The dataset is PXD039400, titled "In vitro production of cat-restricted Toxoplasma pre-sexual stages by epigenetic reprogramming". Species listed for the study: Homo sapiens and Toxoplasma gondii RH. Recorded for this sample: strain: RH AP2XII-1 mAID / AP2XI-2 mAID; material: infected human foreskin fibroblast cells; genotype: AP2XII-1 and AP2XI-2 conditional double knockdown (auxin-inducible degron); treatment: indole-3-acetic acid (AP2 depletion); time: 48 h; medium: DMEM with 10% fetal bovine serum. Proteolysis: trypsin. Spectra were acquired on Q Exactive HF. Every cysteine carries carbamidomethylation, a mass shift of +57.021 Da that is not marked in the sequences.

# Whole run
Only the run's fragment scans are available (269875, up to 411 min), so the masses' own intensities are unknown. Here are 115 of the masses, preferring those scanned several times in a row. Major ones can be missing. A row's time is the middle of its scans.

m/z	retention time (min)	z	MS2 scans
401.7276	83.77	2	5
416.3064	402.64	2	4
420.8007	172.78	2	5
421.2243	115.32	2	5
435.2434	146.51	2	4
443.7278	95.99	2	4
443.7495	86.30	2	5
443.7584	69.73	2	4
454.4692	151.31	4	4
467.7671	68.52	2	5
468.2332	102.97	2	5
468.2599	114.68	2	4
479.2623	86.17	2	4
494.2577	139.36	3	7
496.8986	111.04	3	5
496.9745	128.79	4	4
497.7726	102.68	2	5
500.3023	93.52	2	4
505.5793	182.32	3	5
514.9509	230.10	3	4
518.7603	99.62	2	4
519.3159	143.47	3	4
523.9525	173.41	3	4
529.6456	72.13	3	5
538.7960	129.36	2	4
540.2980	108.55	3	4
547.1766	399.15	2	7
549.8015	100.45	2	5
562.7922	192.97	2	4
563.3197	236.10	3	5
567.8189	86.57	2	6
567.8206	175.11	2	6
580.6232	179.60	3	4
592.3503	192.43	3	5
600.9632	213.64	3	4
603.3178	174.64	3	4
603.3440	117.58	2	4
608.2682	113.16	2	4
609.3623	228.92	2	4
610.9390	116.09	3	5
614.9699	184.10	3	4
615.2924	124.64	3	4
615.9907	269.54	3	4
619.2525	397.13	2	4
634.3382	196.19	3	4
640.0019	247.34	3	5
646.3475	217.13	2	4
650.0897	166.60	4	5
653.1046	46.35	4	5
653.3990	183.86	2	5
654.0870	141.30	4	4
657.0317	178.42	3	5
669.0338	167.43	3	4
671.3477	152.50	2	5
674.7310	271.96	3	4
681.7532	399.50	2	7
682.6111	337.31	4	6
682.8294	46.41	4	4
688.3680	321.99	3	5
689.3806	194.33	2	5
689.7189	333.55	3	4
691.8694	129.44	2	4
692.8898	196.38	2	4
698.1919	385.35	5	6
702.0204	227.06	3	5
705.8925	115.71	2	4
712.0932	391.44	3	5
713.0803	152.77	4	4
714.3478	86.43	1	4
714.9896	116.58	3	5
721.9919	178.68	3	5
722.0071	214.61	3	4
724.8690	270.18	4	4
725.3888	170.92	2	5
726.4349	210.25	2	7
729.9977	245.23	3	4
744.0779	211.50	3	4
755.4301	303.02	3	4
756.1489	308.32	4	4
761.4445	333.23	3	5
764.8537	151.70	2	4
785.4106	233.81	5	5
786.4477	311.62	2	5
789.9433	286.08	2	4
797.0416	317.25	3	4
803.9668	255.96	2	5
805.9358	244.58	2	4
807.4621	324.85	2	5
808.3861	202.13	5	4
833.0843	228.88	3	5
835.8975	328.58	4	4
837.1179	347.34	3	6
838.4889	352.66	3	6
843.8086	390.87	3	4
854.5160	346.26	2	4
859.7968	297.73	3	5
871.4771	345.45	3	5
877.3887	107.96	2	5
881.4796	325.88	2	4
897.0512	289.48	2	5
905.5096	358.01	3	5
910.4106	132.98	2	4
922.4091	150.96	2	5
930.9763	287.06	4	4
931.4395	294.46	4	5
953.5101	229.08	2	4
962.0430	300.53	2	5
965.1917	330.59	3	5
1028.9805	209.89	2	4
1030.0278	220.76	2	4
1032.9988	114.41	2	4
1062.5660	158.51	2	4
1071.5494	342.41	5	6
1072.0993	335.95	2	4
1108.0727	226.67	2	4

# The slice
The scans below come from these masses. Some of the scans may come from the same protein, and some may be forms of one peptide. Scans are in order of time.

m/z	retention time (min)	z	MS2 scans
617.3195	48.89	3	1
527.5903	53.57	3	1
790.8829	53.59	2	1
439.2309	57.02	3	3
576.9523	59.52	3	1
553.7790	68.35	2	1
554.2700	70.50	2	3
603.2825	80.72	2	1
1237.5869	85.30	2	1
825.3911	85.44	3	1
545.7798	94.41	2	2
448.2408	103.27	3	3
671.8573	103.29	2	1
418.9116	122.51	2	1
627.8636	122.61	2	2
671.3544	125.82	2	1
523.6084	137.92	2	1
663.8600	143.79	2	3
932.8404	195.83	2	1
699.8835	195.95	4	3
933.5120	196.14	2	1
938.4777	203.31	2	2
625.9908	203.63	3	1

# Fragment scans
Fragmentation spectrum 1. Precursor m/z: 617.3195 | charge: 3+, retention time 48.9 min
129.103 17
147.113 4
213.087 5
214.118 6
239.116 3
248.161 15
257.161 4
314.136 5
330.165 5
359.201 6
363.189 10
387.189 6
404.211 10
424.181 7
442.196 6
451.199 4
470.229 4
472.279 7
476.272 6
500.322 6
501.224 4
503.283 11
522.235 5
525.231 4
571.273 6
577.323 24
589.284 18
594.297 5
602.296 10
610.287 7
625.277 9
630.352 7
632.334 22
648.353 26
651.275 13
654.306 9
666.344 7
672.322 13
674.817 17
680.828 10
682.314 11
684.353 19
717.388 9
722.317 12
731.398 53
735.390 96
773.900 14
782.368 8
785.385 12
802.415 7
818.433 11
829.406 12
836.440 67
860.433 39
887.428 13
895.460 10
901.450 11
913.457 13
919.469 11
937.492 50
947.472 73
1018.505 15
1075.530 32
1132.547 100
Sequence: IKTEPDTQTTSATLDTK (0.99)
From: Endonuclease IV APN (BN1205_082440, B9QDU2, Toxoplasma gondii)
Identified fragments: 129.103 [y1-H2O]; 147.113 [y1]; 213.087 [internal PD]; 248.161 [y2]; 314.136 [internal PDT]; 330.165 [internal TLD]; 363.189 [y3]; 442.196 [internal PDTQ]; 472.279 [b4]; 476.272 [y4]; 577.323 [y5]; 630.352 [y6-H2O]; 648.353 [y6]; 666.344 [b6-H2O]; 680.828 [y13-H2O²⁺]; 684.353 [b6]; 717.388 [y7-H2O]; 735.390 [y7]; 818.433 [y8-H2O]; 836.440 [y8]; 860.433 [y16-NH3²⁺]; 895.460 [b8-H2O]; 913.457 [b8]; 919.469 [y9-H2O]; 937.492 [y9]

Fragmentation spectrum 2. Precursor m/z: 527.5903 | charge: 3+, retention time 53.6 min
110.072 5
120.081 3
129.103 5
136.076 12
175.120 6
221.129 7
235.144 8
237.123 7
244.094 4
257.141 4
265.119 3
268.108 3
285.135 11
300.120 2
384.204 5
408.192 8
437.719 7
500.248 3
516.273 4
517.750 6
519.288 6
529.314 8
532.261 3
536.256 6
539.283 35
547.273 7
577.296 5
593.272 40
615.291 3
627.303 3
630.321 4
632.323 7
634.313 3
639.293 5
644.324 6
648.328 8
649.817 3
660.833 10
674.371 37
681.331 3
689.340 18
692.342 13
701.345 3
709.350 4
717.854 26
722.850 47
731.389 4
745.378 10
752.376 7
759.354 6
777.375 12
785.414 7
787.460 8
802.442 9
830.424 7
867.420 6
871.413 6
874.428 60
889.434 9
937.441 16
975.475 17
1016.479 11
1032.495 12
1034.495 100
Sequence: YVFHPGSTVGQCTK (0.99)
From: Endonuclease IV APN (BN1205_082440, B9QDU2, Toxoplasma gondii)
Identified fragments: 110.072 [imm. H]; 120.081 [imm. F]; 129.103 [y1-H2O]; 136.076 [imm. Y]; 235.144 [a2]; 384.204 [internal VFH]; 408.192 [y3]; 517.750 [y10²⁺]; 536.256 [y4]; 547.273 [b4]; 593.272 [y5]; 644.324 [b5]; 692.342 [y6]; 701.345 [b6]; 709.350 [y13²⁺]; 871.413 [b8-H2O]; 889.434 [b8]; 937.441 [y9]; 1016.479 [y10-H2O]; 1034.495 [y10]

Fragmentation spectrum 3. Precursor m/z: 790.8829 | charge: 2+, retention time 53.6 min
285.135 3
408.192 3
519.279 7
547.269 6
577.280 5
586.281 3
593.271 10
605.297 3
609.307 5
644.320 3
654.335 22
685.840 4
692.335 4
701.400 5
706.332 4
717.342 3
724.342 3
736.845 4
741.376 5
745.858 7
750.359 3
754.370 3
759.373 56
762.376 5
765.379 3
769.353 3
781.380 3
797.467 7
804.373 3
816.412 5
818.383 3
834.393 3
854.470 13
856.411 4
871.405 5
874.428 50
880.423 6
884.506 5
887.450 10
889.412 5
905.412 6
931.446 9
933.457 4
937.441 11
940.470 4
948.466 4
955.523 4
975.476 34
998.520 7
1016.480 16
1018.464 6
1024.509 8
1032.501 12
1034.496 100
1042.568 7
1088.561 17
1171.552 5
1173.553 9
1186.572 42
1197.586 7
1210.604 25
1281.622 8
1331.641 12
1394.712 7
Same neutral mass as scan 2, at another charge and at about the same time. The peaks in common include that scan's b4, b5, y3, y5, y6, y9 and y10.
Sequence: YVFHPGSTVGQCTK (0.99)
From: Endonuclease IV APN (BN1205_082440, B9QDU2, Toxoplasma gondii)
Identified fragments: 408.192 [y3]; 547.269 [b4]; 577.280 [y11-H2O²⁺]; 586.281 [y11²⁺]; 593.271 [y5]; 644.320 [b5]; 692.335 [y6]; 871.405 [b8-H2O]; 880.423 [y8]; 889.412 [b8]; 937.441 [y9]; 1016.480 [y10-H2O]; 1034.496 [y10]; 1171.552 [y11]
Apparently also in the isolation window: TFDQLTPEESKER, 2+, precursor 790.39. Ions: 605.297 [b5]; 874.428 [y7]; 975.476 [y8]; 1088.561 [y9]; 1331.641 [y11]

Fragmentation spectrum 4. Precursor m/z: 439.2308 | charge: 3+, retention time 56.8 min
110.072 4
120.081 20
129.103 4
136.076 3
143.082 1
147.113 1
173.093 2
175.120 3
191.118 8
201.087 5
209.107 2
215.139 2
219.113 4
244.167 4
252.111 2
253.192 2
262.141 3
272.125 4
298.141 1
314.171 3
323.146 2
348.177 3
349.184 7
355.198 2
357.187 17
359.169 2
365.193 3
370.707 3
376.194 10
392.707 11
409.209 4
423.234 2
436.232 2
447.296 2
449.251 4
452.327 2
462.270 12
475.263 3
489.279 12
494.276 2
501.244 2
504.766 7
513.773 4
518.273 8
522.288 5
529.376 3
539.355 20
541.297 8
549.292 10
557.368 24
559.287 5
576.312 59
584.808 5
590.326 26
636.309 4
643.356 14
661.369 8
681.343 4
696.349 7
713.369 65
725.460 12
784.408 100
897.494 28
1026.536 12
Sequence: FAAEIAHNISSR (0.99)
From: Ribosomal protein L32, putative (BN1205_108820, B6KLD4, Toxoplasma gondii)
Identified fragments: 110.072 [imm. H]; 120.081 [imm. F]; 143.082 [internal AA]; 173.093 [internal AE-CO]; 175.120 [y1]; 191.118 [a2]; 201.087 [internal AE]; 219.113 [b2]; 252.111 [internal HN]; 272.125 [internal AAE]; 314.171 [internal AEI]; 323.146 [internal AHN]; 349.184 [y3]; 357.187 [y6²⁺]; 365.193 [internal HNI]; 392.707 [y7²⁺]; 436.232 [internal IAHN]; 449.251 [y8²⁺]; 462.270 [y4]; 504.766 [y9-H2O²⁺]; 513.773 [y9²⁺]; 549.292 [y10²⁺]; 559.287 [y5-NH3]; 576.312 [y5]; 584.808 [y11²⁺]; 696.349 [y6-NH3]; 713.369 [y6]; 784.408 [y7]; 897.494 [y8]; 1026.536 [y9]

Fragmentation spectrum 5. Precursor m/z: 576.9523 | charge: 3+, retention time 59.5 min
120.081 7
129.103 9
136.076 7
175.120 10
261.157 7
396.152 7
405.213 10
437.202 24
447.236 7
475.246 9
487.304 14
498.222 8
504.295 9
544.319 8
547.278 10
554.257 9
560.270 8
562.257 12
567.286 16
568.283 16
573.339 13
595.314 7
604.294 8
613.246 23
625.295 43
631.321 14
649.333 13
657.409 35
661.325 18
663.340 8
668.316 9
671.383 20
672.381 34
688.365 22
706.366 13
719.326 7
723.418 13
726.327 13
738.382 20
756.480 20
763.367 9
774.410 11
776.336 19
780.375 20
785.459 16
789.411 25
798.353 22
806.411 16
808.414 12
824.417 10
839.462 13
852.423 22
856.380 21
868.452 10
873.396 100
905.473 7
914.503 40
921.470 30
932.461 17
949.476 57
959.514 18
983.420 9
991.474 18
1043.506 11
Sequence: FKGTNTMPNIGYGSNK (0.99)
From: Ribosomal protein L32, putative (BN1205_108820, B6KLD4, Toxoplasma gondii)
Identified fragments: 120.081 [imm. F]; 129.103 [y1-H2O]; 136.076 [imm. Y]; 261.157 [y2]; 405.213 [y4]; 475.246 [y9²⁺]; 568.283 [y5]; 625.295 [y6]; 631.321 [b6-H2O]; 649.333 [b6]; 726.327 [b14-NH3²⁺]; 738.382 [y7]; 780.375 [b7]; 852.423 [y8]; 932.461 [y9-NH3]; 949.476 [y9]; 991.474 [b9]
Apparently also in the isolation window: KGEKDIPGLTDTTVPR, 3+, precursor 576.32. Ions: 175.120 [y1]; 573.339 [y5]; 688.365 [y6]; 789.411 [y7]; 959.514 [y9]

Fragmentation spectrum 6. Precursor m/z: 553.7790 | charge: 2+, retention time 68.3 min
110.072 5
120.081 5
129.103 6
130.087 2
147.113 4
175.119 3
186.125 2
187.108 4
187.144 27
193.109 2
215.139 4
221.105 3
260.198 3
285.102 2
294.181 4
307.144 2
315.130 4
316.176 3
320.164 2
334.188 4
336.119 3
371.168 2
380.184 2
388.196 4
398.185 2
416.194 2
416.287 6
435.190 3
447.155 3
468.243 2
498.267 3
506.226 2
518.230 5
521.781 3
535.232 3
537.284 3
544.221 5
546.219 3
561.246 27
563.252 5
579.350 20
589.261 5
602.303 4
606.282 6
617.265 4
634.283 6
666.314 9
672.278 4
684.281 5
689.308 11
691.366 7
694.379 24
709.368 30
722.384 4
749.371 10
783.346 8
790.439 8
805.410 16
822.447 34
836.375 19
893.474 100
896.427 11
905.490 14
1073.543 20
Sequence: HM(ox)LPNGFFK (0.99)
From: Ribosomal protein L32, putative (BN1205_108820, B6KLD4, Toxoplasma gondii)
Identified fragments: 110.072 [imm. H]; 120.081 [imm. F]; 129.103 [y1-H2O]; 130.087 [y1-NH3]; 147.113 [y1]; 221.105 [b2-CH4SO]; 285.102 [b2]; 294.181 [y2]; 334.188 [b3-CH4SO]; 398.185 [b3]; 416.194 [internal PNGF]; 498.267 [y4]; 602.303 [b6-CH4SO]; 666.314 [b6]; 709.368 [y6]; 749.371 [b7-CH4SO]; 822.447 [y7]; 905.490 [y8-CH4SO]
Apparently also in the isolation window: TIAQDYGVLK, 2+, precursor 554.31. Ions: 215.139 [b2]; 260.198 [y2]; 416.287 [y4]; 579.350 [y5]; 694.379 [y6]; 893.474 [y8]

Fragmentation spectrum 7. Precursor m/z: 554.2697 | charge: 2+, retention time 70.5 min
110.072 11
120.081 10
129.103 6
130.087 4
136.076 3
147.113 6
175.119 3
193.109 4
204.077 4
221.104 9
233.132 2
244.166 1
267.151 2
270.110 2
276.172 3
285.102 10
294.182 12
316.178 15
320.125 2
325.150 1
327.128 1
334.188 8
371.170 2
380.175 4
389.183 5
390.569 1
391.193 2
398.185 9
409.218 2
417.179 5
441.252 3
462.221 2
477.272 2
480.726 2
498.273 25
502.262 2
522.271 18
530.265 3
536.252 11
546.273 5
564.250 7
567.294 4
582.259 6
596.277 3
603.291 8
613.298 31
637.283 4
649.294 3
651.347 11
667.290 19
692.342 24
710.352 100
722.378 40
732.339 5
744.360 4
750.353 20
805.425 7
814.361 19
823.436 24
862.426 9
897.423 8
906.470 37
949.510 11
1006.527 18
Against scan 6, the neutral mass is about 0.98 Da heavier. Recurring here: that scan's b2, b3, y1, y2 and y4. Moved by the same mass: scan 6's b6 to 667.290, y6 to 710.352, y7 to 823.436.
Sequence: HM(ox)LPN(deam)GFFK (0.98)
From: Ribosomal protein L32, putative (BN1205_108820, B6KLD4, Toxoplasma gondii)
Identified fragments: 110.072 [imm. H]; 120.081 [imm. F]; 129.103 [y1-H2O]; 130.087 [y1-NH3]; 147.113 [y1]; 221.104 [b2-CH4SO]; 270.110 [internal PN(deam)G]; 276.172 [y2-H2O]; 285.102 [b2]; 294.182 [y2]; 320.125 [internal N(deam)GF]; 334.188 [b3-CH4SO]; 380.175 [b3-H2O]; 398.185 [b3]; 417.179 [internal PN(deam)GF]; 441.252 [y3]; 498.273 [y4]; 522.271 [precursor-CH4SO²⁺]; 564.250 [internal PN(deam)GFF]; 596.277 [y5-NH3]; 603.291 [b6-CH4SO]; 613.298 [y5]; 667.290 [b6]; 710.352 [y6]; 814.361 [b7]; 823.436 [y7]; 897.423 [b8-CH4SO]; 906.470 [y8-CH4SO]

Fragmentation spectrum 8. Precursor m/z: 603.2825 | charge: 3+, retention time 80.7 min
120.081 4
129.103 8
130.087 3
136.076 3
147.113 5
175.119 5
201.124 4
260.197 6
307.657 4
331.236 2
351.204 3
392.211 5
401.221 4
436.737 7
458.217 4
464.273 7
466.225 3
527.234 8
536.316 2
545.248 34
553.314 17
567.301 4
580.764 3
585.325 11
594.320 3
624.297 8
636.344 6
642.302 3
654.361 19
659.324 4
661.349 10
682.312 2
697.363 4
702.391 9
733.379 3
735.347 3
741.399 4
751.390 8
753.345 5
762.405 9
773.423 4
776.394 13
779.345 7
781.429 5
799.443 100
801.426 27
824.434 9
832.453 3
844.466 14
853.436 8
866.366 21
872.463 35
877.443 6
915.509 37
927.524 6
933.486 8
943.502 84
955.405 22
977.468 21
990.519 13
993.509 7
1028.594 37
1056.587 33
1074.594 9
Sequence: RWDSPPISDESADGFK selected as M+1 (0.90)
From: Endonuclease IV APN (BN1205_082440, B9QDU2, Toxoplasma gondii)
Identified fragments: 120.081 [imm. F]; 129.103 [y1-H2O]; 130.087 [y1-NH3]; 147.113 [y1]; 351.204 [y3]; 458.217 [b3]; 527.234 [b4-H2O]; 545.248 [b4]; 624.297 [y6]; 642.302 [b5]; 753.345 [y7]; 955.405 [y9]

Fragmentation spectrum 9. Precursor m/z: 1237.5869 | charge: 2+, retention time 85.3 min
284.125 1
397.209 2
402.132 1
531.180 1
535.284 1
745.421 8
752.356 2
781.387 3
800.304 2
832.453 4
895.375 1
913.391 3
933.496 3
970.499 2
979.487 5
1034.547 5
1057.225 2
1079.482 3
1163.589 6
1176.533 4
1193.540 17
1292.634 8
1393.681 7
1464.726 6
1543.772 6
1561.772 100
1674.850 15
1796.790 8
Sequence: DQADSPGELPATEETTSPISSVSR (0.99)
From: Endonuclease IV APN (BN1205_082440, B9QDU2, Toxoplasma gondii)
Identified fragments: 284.125 [internal PGE]; 397.209 [internal PGEL]; 535.284 [y5]; 745.421 [y7]; 781.387 [y15²⁺]; 800.304 [b8]; 832.453 [y8]; 895.375 [b9-H2O]; 913.391 [b9]; 933.496 [y9]; 979.487 [y19²⁺]; 1034.547 [y10]; 1163.589 [y11]; 1292.634 [y12]; 1393.681 [y13]; 1464.726 [y14]; 1543.772 [y15-H2O]; 1561.772 [y15]; 1674.850 [y16]

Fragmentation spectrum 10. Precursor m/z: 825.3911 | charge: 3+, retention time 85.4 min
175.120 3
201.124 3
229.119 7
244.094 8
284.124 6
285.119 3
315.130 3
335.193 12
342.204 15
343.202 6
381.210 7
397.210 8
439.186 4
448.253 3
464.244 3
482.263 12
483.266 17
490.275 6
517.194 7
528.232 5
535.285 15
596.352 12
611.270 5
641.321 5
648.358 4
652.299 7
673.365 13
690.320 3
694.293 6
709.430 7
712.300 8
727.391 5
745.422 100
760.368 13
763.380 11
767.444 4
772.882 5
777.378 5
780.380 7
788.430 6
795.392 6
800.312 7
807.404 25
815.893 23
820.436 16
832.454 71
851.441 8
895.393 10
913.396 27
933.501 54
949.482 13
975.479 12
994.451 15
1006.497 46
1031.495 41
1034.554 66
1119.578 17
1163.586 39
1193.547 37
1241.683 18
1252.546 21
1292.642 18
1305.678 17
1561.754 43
Same neutral mass as scan 9, at another charge and at about the same time. Recurring here: scan 9's y5, y7, y8, y9, y10, y11, y12 and y15.
Sequence: DQADSPGELPATEETTSPISSVSR (0.99)
From: Endonuclease IV APN (BN1205_082440, B9QDU2, Toxoplasma gondii)
Identified fragments: 175.120 [y1]; 201.124 [internal IS]; 244.094 [b2]; 284.124 [internal PGE]; 315.130 [b3]; 397.210 [internal PGEL]; 448.253 [y4]; 517.194 [b5]; 528.232 [internal PATEE]; 535.285 [y5]; 648.358 [y6]; 745.422 [y7]; 772.882 [y15-NH3²⁺]; 800.312 [b8]; 832.454 [y8]; 895.393 [b9-H2O]; 913.396 [b9]; 933.501 [y9]; 1034.554 [y10]; 1163.586 [y11]; 1292.642 [y12]; 1561.754 [y15]
Apparently also in the isolation window: VDDDSLGEFPVTNSR, 2+, precursor 825.89. Ions: 673.365 [y6]; 820.436 [y7]; 949.482 [y8]; 1006.497 [y9]; 1119.578 [y10]

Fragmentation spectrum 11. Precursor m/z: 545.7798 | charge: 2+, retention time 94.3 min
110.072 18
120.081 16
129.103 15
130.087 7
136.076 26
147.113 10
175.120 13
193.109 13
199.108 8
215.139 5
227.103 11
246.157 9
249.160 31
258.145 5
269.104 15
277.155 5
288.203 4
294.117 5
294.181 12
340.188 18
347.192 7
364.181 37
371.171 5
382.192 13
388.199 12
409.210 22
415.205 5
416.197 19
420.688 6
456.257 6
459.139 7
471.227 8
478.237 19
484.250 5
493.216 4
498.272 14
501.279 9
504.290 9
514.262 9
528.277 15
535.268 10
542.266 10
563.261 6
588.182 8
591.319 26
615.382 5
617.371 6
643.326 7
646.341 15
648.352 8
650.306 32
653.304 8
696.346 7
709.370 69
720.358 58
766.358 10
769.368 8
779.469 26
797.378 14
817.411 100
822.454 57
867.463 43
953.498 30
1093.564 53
Against scan 6, this peptide measures about 16.00 Da lighter. Recurring here: scan 6's y1, y2, y4, y6 and y7. Moved by the same mass: scan 6's b2 to 269.104, b3 to 382.192, b6 to 650.306.
Sequence: HMLPNGFFK (0.99)
From: Ribosomal protein L32, putative (BN1205_108820, B6KLD4, Toxoplasma gondii)
Identified fragments: 110.072 [imm. H]; 120.081 [imm. F]; 129.103 [y1-H2O]; 130.087 [y1-NH3]; 147.113 [y1]; 269.104 [b2]; 277.155 [y2-NH3]; 294.181 [y2]; 364.181 [b3-H2O]; 382.192 [b3]; 498.272 [y4]; 563.261 [internal PNGFF]; 650.306 [b6]; 709.370 [y6]; 797.378 [b7]; 822.454 [y7]; 953.498 [y8]

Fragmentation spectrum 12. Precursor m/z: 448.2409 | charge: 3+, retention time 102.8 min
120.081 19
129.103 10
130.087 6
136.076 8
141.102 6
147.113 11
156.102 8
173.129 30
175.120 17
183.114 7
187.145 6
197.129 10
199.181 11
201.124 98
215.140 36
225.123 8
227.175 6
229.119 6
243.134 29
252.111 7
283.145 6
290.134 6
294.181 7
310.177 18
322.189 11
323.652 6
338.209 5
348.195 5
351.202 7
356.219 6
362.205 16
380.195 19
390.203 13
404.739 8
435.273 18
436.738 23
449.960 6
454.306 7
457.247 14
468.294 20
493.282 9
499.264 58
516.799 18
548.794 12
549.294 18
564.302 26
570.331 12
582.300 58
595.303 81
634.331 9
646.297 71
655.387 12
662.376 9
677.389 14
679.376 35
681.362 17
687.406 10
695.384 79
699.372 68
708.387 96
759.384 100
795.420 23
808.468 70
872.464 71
Sequence: DIELLLM(ox)HNTK (0.99)
From: Ribosomal protein L32, putative (BN1205_108820, B6KLD4, Toxoplasma gondii)
Identified fragments: 129.103 [y1-H2O]; 130.087 [y1-NH3]; 147.113 [y1]; 201.124 [a2]; 229.119 [b2]; 323.652 [y5²⁺]; 338.209 [internal IEL-H2O]; 348.195 [y6-CH4SO²⁺]; 356.219 [internal IEL]; 362.205 [y3]; 380.195 [y6²⁺]; 404.739 [y7-CH4SO²⁺]; 436.738 [y7²⁺]; 493.282 [y8²⁺]; 499.264 [y4]; 548.794 [y9-H2O²⁺]; 549.294 [y9-NH3²⁺]; 582.300 [y5-CH4SO]; 646.297 [y5]; 695.384 [y6-CH4SO]; 759.384 [y6]; 808.468 [y7-CH4SO]; 872.464 [y7]

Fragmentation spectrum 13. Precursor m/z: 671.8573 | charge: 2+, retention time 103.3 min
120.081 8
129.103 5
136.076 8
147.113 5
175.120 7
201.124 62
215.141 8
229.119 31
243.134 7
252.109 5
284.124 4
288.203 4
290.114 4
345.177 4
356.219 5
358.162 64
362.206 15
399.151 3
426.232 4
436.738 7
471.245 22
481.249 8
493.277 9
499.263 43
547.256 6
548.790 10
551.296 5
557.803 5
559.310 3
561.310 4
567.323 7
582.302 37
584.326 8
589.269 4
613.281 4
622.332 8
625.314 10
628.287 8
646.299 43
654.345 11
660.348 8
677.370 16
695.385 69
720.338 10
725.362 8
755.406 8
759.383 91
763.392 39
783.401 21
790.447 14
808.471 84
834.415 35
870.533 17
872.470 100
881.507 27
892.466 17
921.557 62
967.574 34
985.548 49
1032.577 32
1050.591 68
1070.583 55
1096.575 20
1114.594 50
Same neutral mass as scan 12, in a different charge state. The peaks in common include scan 12's y1, y3, y4, y5, y6, y7, y7²⁺ and y8²⁺.
Sequence: DIELLLM(ox)HNTK (0.99)
From: Ribosomal protein L32, putative (BN1205_108820, B6KLD4, Toxoplasma gondii)
Identified fragments: 129.103 [y1-H2O]; 147.113 [y1]; 201.124 [a2]; 215.141 [internal IE-CO]; 229.119 [b2]; 243.134 [internal IE]; 252.109 [internal HN]; 345.177 [y3-NH3]; 356.219 [internal IEL]; 358.162 [b3]; 362.206 [y3]; 436.738 [y7²⁺]; 471.245 [b4]; 481.249 [y4-H2O]; 493.277 [y8²⁺]; 499.263 [y4]; 548.790 [y9-H2O²⁺]; 557.803 [y9²⁺]; 582.302 [y5-CH4SO]; 584.326 [b5]; 628.287 [y5-H2O]; 646.299 [y5]; 695.385 [y6-CH4SO]; 759.383 [y6]; 808.471 [y7-CH4SO]; 872.470 [y7]; 921.557 [y8-CH4SO]; 985.548 [y8]; 1050.591 [y9-CH4SO]; 1096.575 [y9-H2O]; 1114.594 [y9]

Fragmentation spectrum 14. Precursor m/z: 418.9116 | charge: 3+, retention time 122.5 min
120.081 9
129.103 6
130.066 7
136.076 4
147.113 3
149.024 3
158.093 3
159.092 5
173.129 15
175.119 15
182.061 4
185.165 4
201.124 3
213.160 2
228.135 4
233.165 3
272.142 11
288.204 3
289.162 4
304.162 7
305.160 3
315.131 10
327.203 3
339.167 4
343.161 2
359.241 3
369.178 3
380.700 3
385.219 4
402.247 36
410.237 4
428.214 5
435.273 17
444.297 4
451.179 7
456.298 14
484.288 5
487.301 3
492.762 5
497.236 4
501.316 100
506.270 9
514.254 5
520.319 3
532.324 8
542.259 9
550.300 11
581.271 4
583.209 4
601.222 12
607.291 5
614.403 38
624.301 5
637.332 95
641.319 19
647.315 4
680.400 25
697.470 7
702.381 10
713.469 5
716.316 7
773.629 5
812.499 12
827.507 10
Sequence: ADQLNVLVLNR (0.99)
From: Ribosomal protein L32, putative (BN1205_108820, B6KLD4, Toxoplasma gondii)
Identified fragments: 158.093 [y1-NH3]; 175.119 [y1]; 228.135 [internal LN]; 289.162 [y2]; 315.131 [b3]; 385.219 [y3-NH3]; 402.247 [y3]; 428.214 [b4]; 484.288 [y4-NH3]; 501.316 [y4]; 542.259 [b5]; 614.403 [y5]; 624.301 [b6-NH3]; 713.469 [y6]; 827.507 [y7]
Apparently also in the isolation window: VLNLDIKPLAR, 3+, precursor 417.93. Ions: 213.160 [b2]; 327.203 [b3]; 359.241 [y3]; 697.470 [y6]; 812.499 [y7]

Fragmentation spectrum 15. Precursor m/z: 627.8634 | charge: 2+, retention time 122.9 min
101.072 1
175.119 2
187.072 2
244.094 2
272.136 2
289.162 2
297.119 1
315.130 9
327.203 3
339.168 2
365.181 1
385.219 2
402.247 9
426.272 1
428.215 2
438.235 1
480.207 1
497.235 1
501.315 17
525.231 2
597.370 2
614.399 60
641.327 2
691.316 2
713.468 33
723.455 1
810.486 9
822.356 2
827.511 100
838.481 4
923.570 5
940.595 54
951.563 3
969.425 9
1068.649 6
Same neutral mass as scan 14, at another charge and at about the same time. Shared peaks include that scan's b4, y1, y2, y3, y4, y5, y6 and y7.
Sequence: ADQLNVLVLNR (0.99)
From: Ribosomal protein L32, putative (BN1205_108820, B6KLD4, Toxoplasma gondii)
Identified fragments: 101.072 [imm. Q]; 175.119 [y1]; 187.072 [b2]; 244.094 [internal DQ]; 272.136 [y2-NH3]; 289.162 [y2]; 297.119 [b3-H2O]; 315.130 [b3]; 327.203 [internal LNV]; 385.219 [y3-NH3]; 402.247 [y3]; 426.272 [internal NVLV]; 428.215 [b4]; 501.315 [y4]; 525.231 [b5-NH3]; 597.370 [y5-NH3]; 614.399 [y5]; 641.327 [b6]; 713.468 [y6]; 810.486 [y7-NH3]; 827.511 [y7]; 923.570 [y8-NH3]; 940.595 [y8]; 1068.649 [y9]

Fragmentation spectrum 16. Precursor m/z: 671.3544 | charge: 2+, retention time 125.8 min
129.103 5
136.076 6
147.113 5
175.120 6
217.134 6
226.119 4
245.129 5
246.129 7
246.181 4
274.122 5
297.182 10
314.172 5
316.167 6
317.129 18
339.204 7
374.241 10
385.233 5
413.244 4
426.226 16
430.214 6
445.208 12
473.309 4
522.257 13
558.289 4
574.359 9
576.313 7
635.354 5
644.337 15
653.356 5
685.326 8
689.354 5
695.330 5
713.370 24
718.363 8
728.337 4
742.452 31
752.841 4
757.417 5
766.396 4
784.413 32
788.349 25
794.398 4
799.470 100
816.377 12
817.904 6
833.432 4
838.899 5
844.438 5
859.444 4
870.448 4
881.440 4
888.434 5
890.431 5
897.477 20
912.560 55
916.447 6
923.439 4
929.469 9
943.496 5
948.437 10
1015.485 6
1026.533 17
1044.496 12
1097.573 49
Relative to scan 4, the neutral mass is about 26.02 Da heavier. The peaks in common include that scan's y1, y5, y6, y7 and y9. Moved by the same mass: that scan's b2 to 245.129.
Sequence: (+26)-FAAEIAHNISSR (0.80) or something else (0.20)
From: Ribosomal protein L32, putative (BN1205_108820, B6KLD4, Toxoplasma gondii), if the peptide is right
Identified fragments: 175.120 [y1]; 217.134 [a2]; 245.129 [b2]; 314.172 [internal AEI]; 316.167 [b3]; 445.208 [b4]; 558.289 [b5]; 576.313 [y5]; 713.370 [y6]; 766.396 [b7]; 784.413 [y7]; 1026.533 [y9]; 1097.573 [y10]

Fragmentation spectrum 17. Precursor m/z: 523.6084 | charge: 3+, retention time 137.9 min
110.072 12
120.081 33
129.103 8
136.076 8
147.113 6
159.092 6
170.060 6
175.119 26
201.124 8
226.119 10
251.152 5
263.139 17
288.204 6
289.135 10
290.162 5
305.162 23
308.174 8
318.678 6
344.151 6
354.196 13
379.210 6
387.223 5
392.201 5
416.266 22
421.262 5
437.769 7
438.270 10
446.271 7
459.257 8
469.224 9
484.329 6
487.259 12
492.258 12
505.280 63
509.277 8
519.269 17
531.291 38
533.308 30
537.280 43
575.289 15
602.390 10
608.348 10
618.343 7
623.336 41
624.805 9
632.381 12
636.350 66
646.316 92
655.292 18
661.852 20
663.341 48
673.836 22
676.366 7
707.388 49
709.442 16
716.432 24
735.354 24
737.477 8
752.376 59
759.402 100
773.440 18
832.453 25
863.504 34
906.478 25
Sequence: KVSYNAFLDDLQR (0.99)
From: Endonuclease IV APN (BN1205_082440, B9QDU2, Toxoplasma gondii)
Identified fragments: 120.081 [imm. F]; 136.076 [imm. Y]; 175.119 [y1]; 416.266 [y3]; 531.291 [y4]; 537.280 [y9-H2O²⁺]; 575.289 [b5-NH3]; 646.316 [y5]; 663.341 [b6]; 759.402 [y6]; 906.478 [y7]

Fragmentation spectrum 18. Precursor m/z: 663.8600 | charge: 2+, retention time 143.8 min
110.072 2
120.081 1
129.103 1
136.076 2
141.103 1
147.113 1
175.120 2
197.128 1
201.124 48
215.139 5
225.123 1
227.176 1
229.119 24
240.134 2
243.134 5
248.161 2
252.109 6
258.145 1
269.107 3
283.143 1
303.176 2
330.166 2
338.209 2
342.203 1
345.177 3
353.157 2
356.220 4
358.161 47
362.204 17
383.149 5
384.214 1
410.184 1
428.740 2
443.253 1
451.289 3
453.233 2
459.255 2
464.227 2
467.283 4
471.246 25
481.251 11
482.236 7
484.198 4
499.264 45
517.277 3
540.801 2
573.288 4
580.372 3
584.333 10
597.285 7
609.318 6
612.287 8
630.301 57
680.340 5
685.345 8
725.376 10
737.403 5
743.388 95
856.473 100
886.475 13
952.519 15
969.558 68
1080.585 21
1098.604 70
Against scan 13, the neutral mass is about 15.99 Da lighter. Shared peaks include scan 13's b2, b3, b4, b5, y1, y3 and y4. Moved by the same mass, divided by the ion's charge: scan 13's y5 to 630.301, y6 to 743.388, y7 to 856.473, y7²⁺ to 428.740, y8 to 969.558.
Sequence: DIELLLMHNTK (0.99)
From: Ribosomal protein L32, putative (BN1205_108820, B6KLD4, Toxoplasma gondii)
Identified fragments: 110.072 [imm. H]; 129.103 [y1-H2O]; 147.113 [y1]; 201.124 [a2]; 215.139 [internal IE-CO]; 225.123 [internal IE-H2O]; 227.176 [internal LL]; 229.119 [b2]; 243.134 [internal IE]; 248.161 [y2]; 252.109 [internal HN]; 269.107 [internal MH]; 330.166 [a3]; 338.209 [internal IEL-H2O]; 345.177 [y3-NH3]; 353.157 [internal HNT]; 356.220 [internal IEL]; 358.161 [b3]; 362.204 [y3]; 383.149 [internal MHN]; 428.740 [y7²⁺]; 443.253 [a4]; 453.233 [b4-H2O]; 471.246 [b4]; 481.251 [y4-H2O]; 482.236 [y4-NH3]; 484.198 [internal MHNT]; 499.264 [y4]; 540.801 [y9-H2O²⁺]; 584.333 [b5]; 630.301 [y5]; 725.376 [y6-H2O]; 743.388 [y6]; 856.473 [y7]; 969.558 [y8]; 1080.585 [y9-H2O]; 1098.604 [y9]

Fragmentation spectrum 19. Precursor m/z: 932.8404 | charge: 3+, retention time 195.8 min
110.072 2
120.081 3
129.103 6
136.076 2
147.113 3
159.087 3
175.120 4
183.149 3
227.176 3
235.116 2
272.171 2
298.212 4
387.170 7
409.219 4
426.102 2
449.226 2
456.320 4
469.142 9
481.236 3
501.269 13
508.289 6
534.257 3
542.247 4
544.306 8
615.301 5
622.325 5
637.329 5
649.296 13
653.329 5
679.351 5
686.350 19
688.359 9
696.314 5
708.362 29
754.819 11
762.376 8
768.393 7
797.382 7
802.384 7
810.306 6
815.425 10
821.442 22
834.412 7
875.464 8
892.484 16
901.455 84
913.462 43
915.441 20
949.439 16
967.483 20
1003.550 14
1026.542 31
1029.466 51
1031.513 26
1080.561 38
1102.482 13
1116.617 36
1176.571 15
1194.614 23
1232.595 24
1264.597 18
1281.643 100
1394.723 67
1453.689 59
Sequence: LKLDGPEHILPHGSYLINLANPDAAK (0.90)
From: Endonuclease IV APN (BN1205_082440, B9QDU2, Toxoplasma gondii)
Identified fragments: 110.072 [imm. H]; 129.103 [y1-H2O]; 136.076 [imm. Y]; 147.113 [y1]; 501.269 [y5]; 615.301 [y6]; 686.350 [y7]; 913.462 [y9]; 1003.550 [b9]; 1026.542 [y10]; 1116.617 [b10]; 1281.643 [b24-NH3²⁺]

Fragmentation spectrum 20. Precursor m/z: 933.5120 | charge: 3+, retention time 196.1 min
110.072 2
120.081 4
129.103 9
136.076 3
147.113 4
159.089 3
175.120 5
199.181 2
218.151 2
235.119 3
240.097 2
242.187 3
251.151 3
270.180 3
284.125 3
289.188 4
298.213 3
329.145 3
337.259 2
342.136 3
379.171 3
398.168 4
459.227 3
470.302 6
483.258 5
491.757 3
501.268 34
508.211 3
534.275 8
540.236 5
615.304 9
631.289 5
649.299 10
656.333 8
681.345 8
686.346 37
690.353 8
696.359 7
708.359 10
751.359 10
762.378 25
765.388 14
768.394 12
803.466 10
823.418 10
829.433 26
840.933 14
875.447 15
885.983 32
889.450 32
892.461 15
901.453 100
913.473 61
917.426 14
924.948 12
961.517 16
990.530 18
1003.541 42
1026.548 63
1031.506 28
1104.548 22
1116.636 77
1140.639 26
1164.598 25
Sequence: LKLDGPEHILPHGSYLINLANPDAAK selected as M+2 (0.99)
From: Endonuclease IV APN (BN1205_082440, B9QDU2, Toxoplasma gondii)
Identified fragments: 110.072 [imm. H]; 129.103 [y1-H2O]; 136.076 [imm. Y]; 147.113 [y1]; 218.151 [y2]; 235.119 [internal PH]; 242.187 [b2]; 251.151 [internal HI]; 284.125 [internal GPE]; 289.188 [y3]; 337.259 [b3-H2O]; 379.171 [internal PHGS]; 398.168 [internal ANPD]; 470.302 [b4]; 483.258 [y5-H2O]; 501.268 [y5]; 615.304 [y6]; 686.346 [y7]; 829.433 [b15²⁺]; 840.933 [y16²⁺]; 885.983 [b16²⁺]; 913.473 [y9]; 990.530 [b18-H2O²⁺]; 1003.541 [b9]; 1026.548 [y10]; 1116.636 [b10]

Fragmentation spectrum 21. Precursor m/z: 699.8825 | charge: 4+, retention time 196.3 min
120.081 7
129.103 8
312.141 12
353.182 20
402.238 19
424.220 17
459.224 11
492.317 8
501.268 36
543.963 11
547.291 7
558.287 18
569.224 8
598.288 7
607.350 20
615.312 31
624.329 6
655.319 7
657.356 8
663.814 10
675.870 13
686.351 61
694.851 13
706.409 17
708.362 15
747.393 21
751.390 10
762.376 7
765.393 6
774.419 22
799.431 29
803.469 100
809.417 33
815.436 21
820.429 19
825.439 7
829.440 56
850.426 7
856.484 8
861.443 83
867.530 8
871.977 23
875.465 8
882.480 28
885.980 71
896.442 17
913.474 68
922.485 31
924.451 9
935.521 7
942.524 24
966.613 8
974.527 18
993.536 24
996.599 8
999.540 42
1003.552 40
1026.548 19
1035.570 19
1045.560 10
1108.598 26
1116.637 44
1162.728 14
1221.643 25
Same neutral mass as scan 19, at another charge and at about the same time. The peaks in common include that scan's b9, b10, y5, y6, y7, y9 and y10.
Sequence: LKLDGPEHILPHGSYLINLANPDAAK (0.90)
From: Endonuclease IV APN (BN1205_082440, B9QDU2, Toxoplasma gondii)
Identified fragments: 129.103 [y1-H2O]; 501.268 [y5]; 598.288 [y6-NH3]; 607.350 [b11²⁺]; 615.312 [y6]; 655.319 [internal PHGSYL]; 675.870 [b12²⁺]; 686.351 [y7]; 799.431 [y8]; 820.429 [b15-H2O²⁺]; 829.440 [b15²⁺]; 885.980 [b16²⁺]; 896.442 [y9-NH3]; 913.474 [y9]; 942.524 [b17²⁺]; 999.540 [b18²⁺]; 1003.552 [b9]; 1026.548 [y10]; 1116.637 [b10]; 1221.643 [y23²⁺]

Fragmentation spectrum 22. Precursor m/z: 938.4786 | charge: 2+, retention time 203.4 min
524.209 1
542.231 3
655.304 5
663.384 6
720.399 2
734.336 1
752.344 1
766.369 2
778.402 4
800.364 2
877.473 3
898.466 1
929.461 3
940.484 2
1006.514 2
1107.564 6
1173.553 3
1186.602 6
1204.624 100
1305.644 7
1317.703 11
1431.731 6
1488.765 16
Sequence: QSTAGNLPTEVDEVFLR (0.99)
From: Endonuclease IV APN (BN1205_082440, B9QDU2, Toxoplasma gondii)
Identified fragments: 655.304 [b7-NH3]; 663.384 [y5]; 752.344 [b8-NH3]; 778.402 [y6]; 877.473 [y7]; 929.461 [precursor-H2O²⁺]; 1006.514 [y8]; 1107.564 [y9]; 1186.602 [y10-H2O]; 1204.624 [y10]; 1317.703 [y11]; 1431.731 [y12]; 1488.765 [y13]

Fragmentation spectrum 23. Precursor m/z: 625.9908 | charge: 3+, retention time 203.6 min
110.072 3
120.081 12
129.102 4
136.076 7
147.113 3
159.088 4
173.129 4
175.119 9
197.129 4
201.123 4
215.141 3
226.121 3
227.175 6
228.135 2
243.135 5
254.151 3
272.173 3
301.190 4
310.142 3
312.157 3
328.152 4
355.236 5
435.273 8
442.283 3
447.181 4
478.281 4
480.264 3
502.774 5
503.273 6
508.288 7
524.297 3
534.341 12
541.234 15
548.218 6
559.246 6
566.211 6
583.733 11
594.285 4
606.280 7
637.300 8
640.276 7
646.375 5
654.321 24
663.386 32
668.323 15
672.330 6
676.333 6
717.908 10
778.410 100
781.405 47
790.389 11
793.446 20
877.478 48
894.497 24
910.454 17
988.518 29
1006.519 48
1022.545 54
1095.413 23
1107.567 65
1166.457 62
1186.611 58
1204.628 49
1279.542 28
Same neutral mass as scan 22, in a different charge state and at about the same time. Shared peaks include scan 22's y5, y6, y7, y8, y9 and y10.
Sequence: QSTAGNLPTEVDEVFLR (0.99)
From: Endonuclease IV APN (BN1205_082440, B9QDU2, Toxoplasma gondii)
Identified fragments: 120.081 [imm. F]; 175.119 [y1]; 228.135 [internal NL]; 310.142 [internal PTE-H2O]; 328.152 [internal PTE]; 435.273 [y3]; 534.341 [y4]; 541.234 [b6-H2O]; 559.246 [b6]; 654.321 [b7-H2O]; 663.386 [y5]; 672.330 [b7]; 778.410 [y6]; 877.478 [y7]; 988.518 [y8-H2O]; 1006.519 [y8]; 1107.567 [y9]; 1186.611 [y10-H2O]; 1204.628 [y10]
Apparently also in the isolation window: LLQILCAVYR, 2+, precursor 624.86. Ions: 227.175 [b2]; 355.236 [b3]; 508.288 [y4]; 668.323 [y5]; 781.405 [y6]; 1022.545 [y8]

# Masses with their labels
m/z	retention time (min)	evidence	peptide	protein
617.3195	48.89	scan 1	IKTEPDTQTTSATLDTK	Endonuclease IV APN (B9QDU2)
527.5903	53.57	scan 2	YVFHPGSTVGQCTK	Endonuclease IV APN (B9QDU2)
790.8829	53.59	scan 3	YVFHPGSTVGQCTK	Endonuclease IV APN (B9QDU2)
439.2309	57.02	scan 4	FAAEIAHNISSR	Ribosomal protein L32, putative (B6KLD4)
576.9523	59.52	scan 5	FKGTNTMPNIGYGSNK	Ribosomal protein L32, putative (B6KLD4)
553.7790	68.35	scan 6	HM(ox)LPNGFFK	Ribosomal protein L32, putative (B6KLD4)
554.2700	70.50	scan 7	HM(ox)LPN(deam)GFFK	Ribosomal protein L32, putative (B6KLD4)
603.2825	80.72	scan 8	RWDSPPISDESADGFK selected as M+1	Endonuclease IV APN (B9QDU2)
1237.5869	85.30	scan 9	DQADSPGELPATEETTSPISSVSR	Endonuclease IV APN (B9QDU2)
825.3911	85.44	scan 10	DQADSPGELPATEETTSPISSVSR	Endonuclease IV APN (B9QDU2)
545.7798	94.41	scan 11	HMLPNGFFK	Ribosomal protein L32, putative (B6KLD4)
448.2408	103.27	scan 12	DIELLLM(ox)HNTK	Ribosomal protein L32, putative (B6KLD4)
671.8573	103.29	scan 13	DIELLLM(ox)HNTK	Ribosomal protein L32, putative (B6KLD4)
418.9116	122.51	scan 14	ADQLNVLVLNR	Ribosomal protein L32, putative (B6KLD4)
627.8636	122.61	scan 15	ADQLNVLVLNR	Ribosomal protein L32, putative (B6KLD4)
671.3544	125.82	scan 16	(+26)-FAAEIAHNISSR (uncertain)	Ribosomal protein L32, putative (B6KLD4), if the peptide is right
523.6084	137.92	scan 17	KVSYNAFLDDLQR	Endonuclease IV APN (B9QDU2)
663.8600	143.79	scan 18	DIELLLMHNTK	Ribosomal protein L32, putative (B6KLD4)
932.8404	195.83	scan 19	LKLDGPEHILPHGSYLINLANPDAAK	Endonuclease IV APN (B9QDU2)
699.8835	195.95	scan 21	LKLDGPEHILPHGSYLINLANPDAAK	Endonuclease IV APN (B9QDU2)
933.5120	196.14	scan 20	LKLDGPEHILPHGSYLINLANPDAAK selected as M+2	Endonuclease IV APN (B9QDU2)
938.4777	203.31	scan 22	QSTAGNLPTEVDEVFLR	Endonuclease IV APN (B9QDU2)
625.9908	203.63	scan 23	QSTAGNLPTEVDEVFLR	Endonuclease IV APN (B9QDU2)

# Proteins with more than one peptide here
- Scans 1, 2, 3, 8, 9, 10, 17, 19, 20, 21, 22 and 23: 7 peptides of Endonuclease IV APN (BN1205_082440, B9QDU2, Toxoplasma gondii). These scans cover residues 227-250, 264-280, 355-371, 417-432, 438-463, 465-477 and 486-499 of its 667 residues.
- Scans 4, 5, 6, 7, 11, 12, 13, 14, 15 and 18: 5 peptides of Ribosomal protein L32, putative (BN1205_108820, B6KLD4, Toxoplasma gondii). These scans cover residues 48-63, 67-75, 83-105 and 114-124 of its 134 residues. Scan 16 may belong here too.